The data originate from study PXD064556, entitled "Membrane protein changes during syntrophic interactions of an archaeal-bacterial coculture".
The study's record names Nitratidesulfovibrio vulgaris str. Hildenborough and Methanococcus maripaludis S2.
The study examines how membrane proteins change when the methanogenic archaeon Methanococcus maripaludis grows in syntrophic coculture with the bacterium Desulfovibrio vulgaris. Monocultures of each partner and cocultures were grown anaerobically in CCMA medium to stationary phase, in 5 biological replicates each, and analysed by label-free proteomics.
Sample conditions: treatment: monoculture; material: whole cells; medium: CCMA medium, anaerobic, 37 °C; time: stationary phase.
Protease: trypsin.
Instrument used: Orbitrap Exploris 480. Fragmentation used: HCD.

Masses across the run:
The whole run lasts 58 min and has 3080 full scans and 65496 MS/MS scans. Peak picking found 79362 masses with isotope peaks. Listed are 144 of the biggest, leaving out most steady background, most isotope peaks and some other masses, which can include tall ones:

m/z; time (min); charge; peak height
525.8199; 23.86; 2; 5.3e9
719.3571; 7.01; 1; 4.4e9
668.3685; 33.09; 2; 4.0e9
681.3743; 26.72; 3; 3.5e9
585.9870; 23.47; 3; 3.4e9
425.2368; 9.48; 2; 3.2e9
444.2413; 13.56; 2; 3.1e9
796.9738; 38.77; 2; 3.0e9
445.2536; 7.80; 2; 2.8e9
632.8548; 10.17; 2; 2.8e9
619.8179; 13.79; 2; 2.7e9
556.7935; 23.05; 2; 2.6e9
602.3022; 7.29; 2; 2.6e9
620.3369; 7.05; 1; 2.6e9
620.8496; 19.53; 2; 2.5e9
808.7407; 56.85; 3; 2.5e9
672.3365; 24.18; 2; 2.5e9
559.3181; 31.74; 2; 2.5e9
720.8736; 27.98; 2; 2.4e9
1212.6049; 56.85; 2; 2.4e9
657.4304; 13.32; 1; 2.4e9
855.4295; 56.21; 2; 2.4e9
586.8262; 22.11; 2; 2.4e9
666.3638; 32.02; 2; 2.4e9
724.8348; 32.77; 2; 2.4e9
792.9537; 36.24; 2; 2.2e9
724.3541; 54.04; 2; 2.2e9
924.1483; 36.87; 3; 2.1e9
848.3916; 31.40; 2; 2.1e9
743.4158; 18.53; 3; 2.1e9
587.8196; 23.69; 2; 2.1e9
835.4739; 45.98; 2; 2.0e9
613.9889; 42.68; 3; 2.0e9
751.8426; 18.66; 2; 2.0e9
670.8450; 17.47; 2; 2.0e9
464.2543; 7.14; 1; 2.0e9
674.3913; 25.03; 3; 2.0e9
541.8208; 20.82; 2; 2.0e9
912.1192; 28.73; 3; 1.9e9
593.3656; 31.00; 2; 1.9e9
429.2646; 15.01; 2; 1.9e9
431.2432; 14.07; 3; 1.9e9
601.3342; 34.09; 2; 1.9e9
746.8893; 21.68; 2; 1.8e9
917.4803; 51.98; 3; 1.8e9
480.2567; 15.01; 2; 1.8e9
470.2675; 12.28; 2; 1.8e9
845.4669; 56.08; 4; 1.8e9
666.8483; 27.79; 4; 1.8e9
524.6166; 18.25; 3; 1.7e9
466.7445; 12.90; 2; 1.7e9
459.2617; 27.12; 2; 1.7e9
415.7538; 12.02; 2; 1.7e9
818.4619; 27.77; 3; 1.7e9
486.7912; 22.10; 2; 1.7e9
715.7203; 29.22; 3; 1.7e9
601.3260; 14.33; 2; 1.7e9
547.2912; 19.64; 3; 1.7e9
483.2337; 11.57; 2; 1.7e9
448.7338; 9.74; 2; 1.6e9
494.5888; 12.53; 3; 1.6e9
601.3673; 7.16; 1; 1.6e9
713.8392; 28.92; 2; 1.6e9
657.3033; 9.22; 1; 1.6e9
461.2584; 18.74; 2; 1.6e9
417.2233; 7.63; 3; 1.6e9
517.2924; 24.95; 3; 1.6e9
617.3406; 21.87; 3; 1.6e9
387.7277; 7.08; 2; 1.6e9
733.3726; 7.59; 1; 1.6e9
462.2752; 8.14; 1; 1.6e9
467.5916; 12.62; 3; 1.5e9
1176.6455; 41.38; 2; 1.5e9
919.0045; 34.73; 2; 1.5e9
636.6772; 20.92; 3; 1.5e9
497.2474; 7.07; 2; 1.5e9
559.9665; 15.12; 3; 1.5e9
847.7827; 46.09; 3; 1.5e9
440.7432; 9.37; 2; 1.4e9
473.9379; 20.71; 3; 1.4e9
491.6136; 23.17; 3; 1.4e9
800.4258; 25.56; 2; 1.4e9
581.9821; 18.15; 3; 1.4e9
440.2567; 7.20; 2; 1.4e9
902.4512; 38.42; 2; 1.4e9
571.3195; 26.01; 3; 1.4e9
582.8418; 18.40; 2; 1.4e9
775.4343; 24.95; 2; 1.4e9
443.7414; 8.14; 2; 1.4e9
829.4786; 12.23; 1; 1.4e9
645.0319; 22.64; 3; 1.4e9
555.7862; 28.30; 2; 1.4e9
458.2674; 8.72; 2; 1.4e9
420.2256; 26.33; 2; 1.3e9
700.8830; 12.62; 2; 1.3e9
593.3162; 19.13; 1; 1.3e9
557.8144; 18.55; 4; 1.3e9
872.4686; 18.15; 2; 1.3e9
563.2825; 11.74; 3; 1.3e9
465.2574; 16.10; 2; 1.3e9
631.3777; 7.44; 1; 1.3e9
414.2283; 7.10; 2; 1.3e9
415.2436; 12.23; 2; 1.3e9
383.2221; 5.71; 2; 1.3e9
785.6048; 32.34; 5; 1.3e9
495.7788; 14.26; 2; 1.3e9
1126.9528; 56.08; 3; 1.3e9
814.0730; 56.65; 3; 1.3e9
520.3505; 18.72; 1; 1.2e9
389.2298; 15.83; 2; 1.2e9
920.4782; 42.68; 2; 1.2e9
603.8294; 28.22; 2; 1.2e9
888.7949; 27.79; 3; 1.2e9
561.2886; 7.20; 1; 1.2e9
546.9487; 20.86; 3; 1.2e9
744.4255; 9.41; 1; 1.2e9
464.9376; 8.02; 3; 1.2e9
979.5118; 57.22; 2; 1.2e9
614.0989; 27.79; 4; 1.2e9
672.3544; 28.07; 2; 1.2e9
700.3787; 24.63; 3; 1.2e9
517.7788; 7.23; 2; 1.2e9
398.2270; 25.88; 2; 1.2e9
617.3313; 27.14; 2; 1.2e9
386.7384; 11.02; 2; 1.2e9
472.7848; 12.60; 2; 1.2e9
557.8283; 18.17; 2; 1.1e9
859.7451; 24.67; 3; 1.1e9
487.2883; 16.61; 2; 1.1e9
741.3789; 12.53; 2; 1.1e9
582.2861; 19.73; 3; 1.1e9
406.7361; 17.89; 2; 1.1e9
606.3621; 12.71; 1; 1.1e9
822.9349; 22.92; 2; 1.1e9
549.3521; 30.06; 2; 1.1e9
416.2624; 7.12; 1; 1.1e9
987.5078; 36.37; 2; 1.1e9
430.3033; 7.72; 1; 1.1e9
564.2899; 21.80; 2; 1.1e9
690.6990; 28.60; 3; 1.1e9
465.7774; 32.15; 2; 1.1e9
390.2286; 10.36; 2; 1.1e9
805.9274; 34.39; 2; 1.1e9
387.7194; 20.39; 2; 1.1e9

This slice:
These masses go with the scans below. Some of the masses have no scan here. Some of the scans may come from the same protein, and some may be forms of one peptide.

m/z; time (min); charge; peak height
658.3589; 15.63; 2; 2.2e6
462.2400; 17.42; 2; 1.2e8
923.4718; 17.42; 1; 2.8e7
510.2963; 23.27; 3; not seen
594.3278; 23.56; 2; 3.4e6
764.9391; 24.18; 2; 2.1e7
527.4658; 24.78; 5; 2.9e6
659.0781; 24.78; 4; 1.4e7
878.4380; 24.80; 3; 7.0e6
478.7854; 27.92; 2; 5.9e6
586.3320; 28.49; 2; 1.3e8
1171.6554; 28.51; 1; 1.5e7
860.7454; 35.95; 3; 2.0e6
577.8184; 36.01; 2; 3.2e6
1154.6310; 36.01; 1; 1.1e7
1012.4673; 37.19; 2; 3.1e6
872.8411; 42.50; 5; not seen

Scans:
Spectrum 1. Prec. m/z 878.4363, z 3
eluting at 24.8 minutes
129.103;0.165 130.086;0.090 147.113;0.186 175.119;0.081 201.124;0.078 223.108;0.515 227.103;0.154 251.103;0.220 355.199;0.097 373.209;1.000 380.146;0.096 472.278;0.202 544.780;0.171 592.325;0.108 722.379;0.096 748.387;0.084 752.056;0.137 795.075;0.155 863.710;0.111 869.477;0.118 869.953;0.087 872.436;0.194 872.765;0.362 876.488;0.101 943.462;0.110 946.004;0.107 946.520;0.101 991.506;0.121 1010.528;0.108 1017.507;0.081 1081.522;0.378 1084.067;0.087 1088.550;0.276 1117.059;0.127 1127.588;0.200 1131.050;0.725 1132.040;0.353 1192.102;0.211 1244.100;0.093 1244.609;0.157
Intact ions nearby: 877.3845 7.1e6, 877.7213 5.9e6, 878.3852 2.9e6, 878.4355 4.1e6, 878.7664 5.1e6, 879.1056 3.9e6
Peak labels:
147.113	y1
373.209	y3
472.278	y4
748.387	y6
876.488	y7
991.506	y8
722.379	y13²⁺
946.004	y16²⁺
1010.528	y17²⁺
1084.067	y18²⁺
1127.588	y19²⁺
752.056	y19³⁺
1192.102	y20²⁺
795.075	y20³⁺
251.103	b2
380.146	b3
943.462	b16²⁺
1081.522	b18²⁺
1131.050	b19²⁺
1244.100	b21²⁺
129.103	y1-H2O
130.086	y1-NH3
355.199	y3-H2O
223.108	a2
872.436	p-H2O³⁺
872.765	p-NH3³⁺
227.103	int. PE
1244.609	b21²⁺ 13C
Best hit: SYESFEKRYPGGQLDKFEVPEK
Estimated probability: 99%

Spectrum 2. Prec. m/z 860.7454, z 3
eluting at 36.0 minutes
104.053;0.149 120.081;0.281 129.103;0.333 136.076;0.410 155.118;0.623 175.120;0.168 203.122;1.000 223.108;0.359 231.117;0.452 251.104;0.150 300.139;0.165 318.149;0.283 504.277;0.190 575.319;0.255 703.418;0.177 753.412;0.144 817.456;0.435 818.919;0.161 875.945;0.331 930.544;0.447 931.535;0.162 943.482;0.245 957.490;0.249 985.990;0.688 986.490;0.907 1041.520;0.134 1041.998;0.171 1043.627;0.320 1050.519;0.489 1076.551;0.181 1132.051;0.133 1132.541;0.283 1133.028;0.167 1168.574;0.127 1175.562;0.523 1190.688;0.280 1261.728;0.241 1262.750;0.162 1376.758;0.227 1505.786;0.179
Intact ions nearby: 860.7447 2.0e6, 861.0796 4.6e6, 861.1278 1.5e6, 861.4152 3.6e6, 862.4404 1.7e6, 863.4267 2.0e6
Peak labels:
175.120	y1
504.277	y4
575.319	y5
703.418	y6
817.456	y7
930.544	y8
1043.627	y9
1190.688	y10
1261.728	y11
1376.758	y12
1505.786	y13
753.412	y13²⁺
818.919	y14²⁺
875.945	y15²⁺
957.490	y16²⁺
985.990	y17²⁺
1050.519	y18²⁺
1132.051	y19²⁺
1175.562	y20²⁺
231.117	b2
318.149	b3
1041.520	y18-H2O²⁺
1041.998	y18-NH3²⁺
300.139	b3-H2O
203.122	a2
223.108	int. SY-CO
251.104	int. SY
104.053	imm. M
120.081	imm. F
136.076	imm. Y
986.490	y17²⁺ 13C
Best hit: VMSYEGYNMEDAFIINKASLER
Estimated probability: 99%

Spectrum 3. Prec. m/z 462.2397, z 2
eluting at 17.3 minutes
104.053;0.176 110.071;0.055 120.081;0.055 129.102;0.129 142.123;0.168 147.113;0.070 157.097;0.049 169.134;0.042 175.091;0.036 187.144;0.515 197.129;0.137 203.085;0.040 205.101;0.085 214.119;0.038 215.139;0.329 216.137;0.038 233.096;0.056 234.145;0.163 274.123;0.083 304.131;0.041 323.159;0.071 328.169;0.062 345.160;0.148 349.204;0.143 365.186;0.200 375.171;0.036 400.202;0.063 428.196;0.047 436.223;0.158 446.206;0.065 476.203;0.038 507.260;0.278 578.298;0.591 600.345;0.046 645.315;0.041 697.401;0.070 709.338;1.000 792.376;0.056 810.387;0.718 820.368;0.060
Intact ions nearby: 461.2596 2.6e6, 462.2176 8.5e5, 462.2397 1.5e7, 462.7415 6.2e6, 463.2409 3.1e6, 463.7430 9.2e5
Peak labels:
147.113	y1
234.145	y2
365.186	y3
436.223	y4
507.260	y5
578.298	y6
709.338	y7
810.387	y8
215.139	b2
129.102	y1-H2O
216.137	y2-H2O
792.376	y8-H2O
197.129	b2-H2O
328.169	b3-H2O
187.144	a2
175.091	int. MA-CO
203.085	int. MA
205.101	int. TM-CO
214.119	int. AAA
233.096	int. TM
274.123	int. MAA
304.131	int. TMA
345.160	int. MAAA
375.171	int. TMAA
104.053	imm. M
Best hit: ITMAAAMSK
Estimated probability: 99%

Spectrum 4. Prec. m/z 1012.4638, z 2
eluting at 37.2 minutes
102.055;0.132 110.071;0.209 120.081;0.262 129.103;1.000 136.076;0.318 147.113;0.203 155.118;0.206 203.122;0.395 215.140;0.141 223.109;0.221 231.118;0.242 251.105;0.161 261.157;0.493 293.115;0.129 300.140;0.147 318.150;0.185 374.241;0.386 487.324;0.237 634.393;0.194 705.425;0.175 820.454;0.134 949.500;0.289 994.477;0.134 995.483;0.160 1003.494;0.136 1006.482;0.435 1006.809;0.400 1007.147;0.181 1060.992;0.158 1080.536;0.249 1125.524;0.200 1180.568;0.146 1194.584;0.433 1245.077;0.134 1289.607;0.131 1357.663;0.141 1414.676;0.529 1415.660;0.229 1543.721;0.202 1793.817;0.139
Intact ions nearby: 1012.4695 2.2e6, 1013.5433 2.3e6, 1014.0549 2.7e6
Against scan 2, this peptide measures about 556.30 Da lighter. Shared peaks include scan 2's b2 and b3. Shifted by that mass: that scan's y6 to 147.113 (y1 here), y7 to 261.157 (y2 here), y8 to 374.241 (y3 here), y9 to 487.324 (y4 here), y10 to 634.393 (y5 here).
Peak labels:
147.113	y1
261.157	y2
374.241	y3
487.324	y4
634.393	y5
705.425	y6
820.454	y7
949.500	y8
1080.536	y9
1194.584	y10
1357.663	y11
1414.676	y12
1543.721	y13
1793.817	y15
231.118	b2
318.150	b3
129.103	y1-H2O
300.140	b3-H2O
203.122	a2
223.109	int. SY-CO
251.105	int. SY
293.115	int. YE
102.055	imm. E
120.081	imm. F
136.076	imm. Y
Best hit: VMSYEGYNMEDAFIINK
Estimated probability: 99%

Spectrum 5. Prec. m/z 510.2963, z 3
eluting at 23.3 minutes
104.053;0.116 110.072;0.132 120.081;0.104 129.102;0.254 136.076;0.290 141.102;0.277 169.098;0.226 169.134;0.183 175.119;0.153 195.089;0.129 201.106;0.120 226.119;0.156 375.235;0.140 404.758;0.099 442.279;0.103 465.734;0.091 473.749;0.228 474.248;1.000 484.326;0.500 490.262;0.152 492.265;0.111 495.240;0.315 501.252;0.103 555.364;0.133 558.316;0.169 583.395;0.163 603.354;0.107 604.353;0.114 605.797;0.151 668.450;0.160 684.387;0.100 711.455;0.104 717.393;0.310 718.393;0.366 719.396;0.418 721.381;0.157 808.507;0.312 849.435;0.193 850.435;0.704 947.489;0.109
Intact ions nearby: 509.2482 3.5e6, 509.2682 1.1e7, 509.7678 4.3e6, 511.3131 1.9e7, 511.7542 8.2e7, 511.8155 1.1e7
Peak labels:
175.119	y1
484.326	y4
583.395	y5
711.455	y6
808.507	y7
404.758	y7²⁺
195.089	b2
558.316	b5
721.381	b6
473.749	b8²⁺
110.072	imm. H
136.076	imm. Y
Best hit: GHLLHYPQVPLVR
Estimated probability: 99%

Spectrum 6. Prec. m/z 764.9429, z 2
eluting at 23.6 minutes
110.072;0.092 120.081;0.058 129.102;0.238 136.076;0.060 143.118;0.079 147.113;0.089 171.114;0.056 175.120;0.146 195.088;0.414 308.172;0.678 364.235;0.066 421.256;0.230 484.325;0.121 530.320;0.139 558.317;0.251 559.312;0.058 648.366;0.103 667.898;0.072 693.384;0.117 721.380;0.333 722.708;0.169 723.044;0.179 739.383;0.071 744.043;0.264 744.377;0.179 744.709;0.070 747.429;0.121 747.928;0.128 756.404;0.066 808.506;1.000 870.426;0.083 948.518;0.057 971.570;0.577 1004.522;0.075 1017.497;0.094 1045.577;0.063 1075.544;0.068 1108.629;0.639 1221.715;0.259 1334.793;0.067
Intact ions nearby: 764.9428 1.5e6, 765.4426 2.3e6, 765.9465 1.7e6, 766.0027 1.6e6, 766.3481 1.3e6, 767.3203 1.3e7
Same neutral mass as scan 5, at another charge and at about the same time. The peaks in common include scan 5's b2, b5, b6, y1, y4 and y7.
Peak labels:
175.120	y1
484.325	y4
808.506	y7
971.570	y8
1108.629	y9
1221.715	y10
1334.793	y11
667.898	y11²⁺
195.088	b2
308.172	b3
421.256	b4
558.317	b5
721.380	b6
530.320	a5
693.384	a6
364.235	int. HLL
110.072	imm. H
136.076	imm. Y
Best hit: GHLLHYPQVPLVR
Estimated probability: 99%

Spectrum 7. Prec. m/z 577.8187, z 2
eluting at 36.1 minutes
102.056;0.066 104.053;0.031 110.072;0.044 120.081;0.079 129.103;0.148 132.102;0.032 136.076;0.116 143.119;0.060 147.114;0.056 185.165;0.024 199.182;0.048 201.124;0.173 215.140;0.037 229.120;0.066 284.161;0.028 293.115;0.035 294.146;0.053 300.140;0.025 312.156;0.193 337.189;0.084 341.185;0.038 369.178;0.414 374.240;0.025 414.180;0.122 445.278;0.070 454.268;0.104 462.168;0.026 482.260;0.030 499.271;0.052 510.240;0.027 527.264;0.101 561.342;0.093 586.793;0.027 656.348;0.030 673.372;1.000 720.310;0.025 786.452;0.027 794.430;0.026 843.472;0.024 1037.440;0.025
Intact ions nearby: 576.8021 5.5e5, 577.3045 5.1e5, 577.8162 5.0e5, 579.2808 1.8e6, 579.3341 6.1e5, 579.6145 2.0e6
Peak labels:
147.114	y1
374.240	y3
445.278	y4
673.372	y6
337.189	y6²⁺
786.452	y7
843.472	y8
312.156	b3
369.178	b4
482.260	b5
129.103	y1-H2O
656.348	y6-NH3
294.146	b3-H2O
284.161	a3
341.185	a4
454.268	a5
201.124	int. SL
300.140	int. PMA
414.180	int. PMAN
527.264	int. PMANI
104.053	imm. M
Best hit: (-17.03)-QSLGIPMANIK
Estimated probability: 99%

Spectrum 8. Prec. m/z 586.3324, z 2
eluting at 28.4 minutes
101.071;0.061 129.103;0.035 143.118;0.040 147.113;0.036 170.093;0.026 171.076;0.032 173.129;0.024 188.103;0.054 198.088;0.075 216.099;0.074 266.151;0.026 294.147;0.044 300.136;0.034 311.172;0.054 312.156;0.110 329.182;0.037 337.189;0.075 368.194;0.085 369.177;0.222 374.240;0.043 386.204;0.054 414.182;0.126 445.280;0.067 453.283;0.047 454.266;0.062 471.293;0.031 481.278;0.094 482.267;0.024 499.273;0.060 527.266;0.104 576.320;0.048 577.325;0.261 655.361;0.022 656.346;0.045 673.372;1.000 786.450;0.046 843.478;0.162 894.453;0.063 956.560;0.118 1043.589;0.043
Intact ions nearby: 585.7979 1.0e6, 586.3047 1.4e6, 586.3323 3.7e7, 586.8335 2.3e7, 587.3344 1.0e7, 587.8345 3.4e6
Against scan 7, the neutral mass is about 17.03 Da heavier. The peaks in common include that scan's y1, y3, y4, y6, y6²⁺, y7 and y8. Moved by the same mass: that scan's b3 to 329.182, b4 to 386.204.
Peak labels:
147.113	y1
374.240	y3
445.280	y4
576.320	y5
673.372	y6
337.189	y6²⁺
786.450	y7
843.478	y8
956.560	y9
1043.589	y10
216.099	b2
329.182	b3
386.204	b4
129.103	y1-H2O
656.346	y6-NH3
198.088	b2-H2O
311.172	b3-H2O
312.156	b3-NH3
368.194	b4-H2O
369.177	b4-NH3
481.278	b5-H2O
482.267	b5-NH3
894.453	b9-H2O
101.071	a1
188.103	a2
577.325	p-H2O²⁺
300.136	int. PMA
414.182	int. PMAN
527.266	int. PMANI
Best hit: QSLGIPMANIK
Estimated probability: 99%

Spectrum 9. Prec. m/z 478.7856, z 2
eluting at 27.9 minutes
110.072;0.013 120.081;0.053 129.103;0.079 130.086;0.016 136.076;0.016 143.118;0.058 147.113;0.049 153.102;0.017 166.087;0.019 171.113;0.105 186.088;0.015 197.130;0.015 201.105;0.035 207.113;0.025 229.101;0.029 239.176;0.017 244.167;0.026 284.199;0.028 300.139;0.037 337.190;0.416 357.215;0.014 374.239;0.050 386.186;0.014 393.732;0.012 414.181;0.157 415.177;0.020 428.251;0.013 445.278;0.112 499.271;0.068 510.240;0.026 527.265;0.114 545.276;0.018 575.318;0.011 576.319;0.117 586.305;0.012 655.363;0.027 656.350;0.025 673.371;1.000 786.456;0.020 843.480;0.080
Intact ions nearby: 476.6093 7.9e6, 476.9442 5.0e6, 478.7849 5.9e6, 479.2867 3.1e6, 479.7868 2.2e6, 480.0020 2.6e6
Compared with scan 8, the neutral mass is about 215.09 Da lighter. Recurring here: scan 8's y1, y3, y4, y5, y6, y6²⁺, y7 and y8. Shifted by that mass: that scan's b4 to 171.113 (b2 here).
Peak labels:
147.113	y1
374.239	y3
445.278	y4
576.319	y5
673.371	y6
337.190	y6²⁺
786.456	y7
393.732	y7²⁺
843.480	y8
171.113	b2
284.199	b3
129.103	y1-H2O
130.086	y1-NH3
357.215	y3-NH3
428.251	y4-NH3
656.350	y6-NH3
153.102	b2-H2O
143.118	a2
186.088	int. AN
201.105	int. PM-CO
229.101	int. PM
300.139	int. PMA
414.181	int. PMAN
527.265	int. PMANI
Best hit: LGIPMANIK
Estimated probability: 99%

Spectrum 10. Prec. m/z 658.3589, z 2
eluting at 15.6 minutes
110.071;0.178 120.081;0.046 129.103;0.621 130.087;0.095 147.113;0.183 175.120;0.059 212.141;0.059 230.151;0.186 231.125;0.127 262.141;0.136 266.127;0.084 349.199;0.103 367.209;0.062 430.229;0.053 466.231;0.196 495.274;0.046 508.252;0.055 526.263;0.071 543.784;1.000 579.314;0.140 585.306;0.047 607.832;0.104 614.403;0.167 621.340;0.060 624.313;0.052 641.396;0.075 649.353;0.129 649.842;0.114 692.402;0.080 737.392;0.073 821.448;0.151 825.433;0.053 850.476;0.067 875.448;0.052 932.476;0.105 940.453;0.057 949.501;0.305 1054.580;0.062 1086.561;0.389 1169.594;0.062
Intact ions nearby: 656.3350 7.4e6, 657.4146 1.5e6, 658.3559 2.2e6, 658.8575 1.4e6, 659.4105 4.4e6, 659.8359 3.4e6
Peak labels:
147.113	y1
262.141	y2
466.231	y4
579.314	y5
692.402	y6
821.448	y7
949.501	y8
1086.561	y9
543.784	y9²⁺
607.832	y10²⁺
230.151	b2
367.209	b3
495.274	b4
624.313	b5
737.392	b6
850.476	b7
1054.580	b9
1169.594	b10
585.306	b10²⁺
129.103	y1-H2O
130.087	y1-NH3
932.476	y8-NH3
212.141	b2-H2O
349.199	b3-H2O
649.353	p-H2O²⁺
649.842	p-NH3²⁺
266.127	int. HQ
508.252	int. HQEI
110.071	imm. H
120.081	imm. F
Best hit: TKHQEILGFDK
Estimated probability: 99%

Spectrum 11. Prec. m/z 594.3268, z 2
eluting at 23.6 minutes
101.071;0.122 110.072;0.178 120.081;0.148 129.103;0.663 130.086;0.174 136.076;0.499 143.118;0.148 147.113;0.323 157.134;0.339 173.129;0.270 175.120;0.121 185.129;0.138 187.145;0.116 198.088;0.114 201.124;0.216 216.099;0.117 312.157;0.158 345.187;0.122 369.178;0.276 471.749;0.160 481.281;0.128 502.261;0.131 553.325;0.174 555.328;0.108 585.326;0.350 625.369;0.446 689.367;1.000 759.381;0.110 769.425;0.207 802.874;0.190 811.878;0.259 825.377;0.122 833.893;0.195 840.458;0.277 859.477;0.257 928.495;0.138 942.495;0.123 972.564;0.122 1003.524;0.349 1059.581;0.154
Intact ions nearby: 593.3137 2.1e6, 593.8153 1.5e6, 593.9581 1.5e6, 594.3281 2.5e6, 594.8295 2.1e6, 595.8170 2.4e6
Compared with scan 8, the neutral mass is about 15.99 Da heavier. The peaks in common include that scan's b2 and y1. Shifted by that mass, divided by the ion's charge: scan 8's y6 to 689.367, y6²⁺ to 345.187, y8 to 859.477, y9 to 972.564, y10 to 1059.581.
Peak labels:
147.113	y1
689.367	y6
345.187	y6²⁺
859.477	y8
972.564	y9
1059.581	y10
216.099	b2
129.103	y1-H2O
130.086	y1-NH3
625.369	y6-CH4SO
198.088	b2-H2O
312.157	b3-NH3
369.178	b4-NH3
481.281	b5-H2O
101.071	a1
585.326	p-H2O²⁺
Best hit: QSLGIPM(+15.99)ANIK
Estimated probability: 99%

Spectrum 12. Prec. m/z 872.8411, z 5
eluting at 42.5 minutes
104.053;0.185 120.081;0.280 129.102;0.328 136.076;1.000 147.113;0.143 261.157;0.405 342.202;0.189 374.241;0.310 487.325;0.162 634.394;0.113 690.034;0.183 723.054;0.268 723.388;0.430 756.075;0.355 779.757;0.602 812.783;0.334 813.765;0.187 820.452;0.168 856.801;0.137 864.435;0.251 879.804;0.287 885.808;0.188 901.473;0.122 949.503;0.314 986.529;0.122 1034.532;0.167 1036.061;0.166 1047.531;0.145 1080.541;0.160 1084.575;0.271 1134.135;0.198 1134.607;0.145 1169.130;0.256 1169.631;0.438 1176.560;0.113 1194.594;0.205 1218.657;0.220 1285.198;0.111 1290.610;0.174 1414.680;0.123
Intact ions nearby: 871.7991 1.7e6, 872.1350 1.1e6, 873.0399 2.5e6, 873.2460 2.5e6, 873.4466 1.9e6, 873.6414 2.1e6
Compared with scan 4, this peptide measures about 2336.26 Da heavier. The peaks in common include scan 4's y3, y4, y5, y7, y8, y9, y10 and y12.
Peak labels:
147.113	y1
261.157	y2
374.241	y3
487.325	y4
634.394	y5
820.452	y7
949.503	y8
1080.541	y9
1194.594	y10
1414.680	y12
1034.532	b18²⁺
690.034	b18³⁺
723.054	b19³⁺
756.075	b20³⁺
1169.130	b21²⁺
779.757	b21³⁺
1218.657	b22²⁺
812.783	b22³⁺
129.102	y1-H2O
104.053	imm. M
120.081	imm. F
136.076	imm. Y
723.388	b19³⁺ 13C
1169.631	b21²⁺ 13C
Best hit: TKHQEILGFDKRPAGQNFVVAVMSYEGYNMEDAFIINK
Estimated probability: 90%

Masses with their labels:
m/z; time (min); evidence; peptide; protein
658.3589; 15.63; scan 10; TKHQEILGFDK; rpoB1
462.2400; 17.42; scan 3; ITMAAAMSK; rpoB1
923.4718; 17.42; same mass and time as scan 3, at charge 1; ITMAAAMSK; rpoB1
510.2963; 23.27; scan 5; GHLLHYPQVPLVR; rpoB1
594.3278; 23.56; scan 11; QSLGIPM(+15.99)ANIK; rpoB1
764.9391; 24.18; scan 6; GHLLHYPQVPLVR; rpoB1
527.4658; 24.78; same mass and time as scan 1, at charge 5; SYESFEKRYPGGQLDKFEVPEK; rpoB1
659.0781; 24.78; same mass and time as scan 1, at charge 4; SYESFEKRYPGGQLDKFEVPEK; rpoB1
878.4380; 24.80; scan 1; SYESFEKRYPGGQLDKFEVPEK; rpoB1
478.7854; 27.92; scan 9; LGIPMANIK; rpoB1
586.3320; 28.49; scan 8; QSLGIPMANIK; rpoB1
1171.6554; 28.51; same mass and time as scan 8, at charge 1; QSLGIPMANIK; rpoB1
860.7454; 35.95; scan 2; VMSYEGYNMEDAFIINKASLER; rpoB1
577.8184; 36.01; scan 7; (-17.03)-QSLGIPMANIK; rpoB1
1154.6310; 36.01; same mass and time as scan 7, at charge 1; (-17.03)-QSLGIPMANIK; rpoB1
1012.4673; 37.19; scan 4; VMSYEGYNMEDAFIINK; rpoB1
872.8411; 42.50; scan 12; TKHQEILGFDKRPAGQNFVVAVMSYEGYNMEDAFIINK; rpoB1

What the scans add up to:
- Scans 1, 2, 3, 4, 5, 6, 7, 8, 9, 10, 11 and 12: 9 peptides of DNA-directed RNA polymerase subunit beta (rpoB1, Q6LXI9). These scans cover residues 151-170, 177-232 and 242-263 of its 611 residues.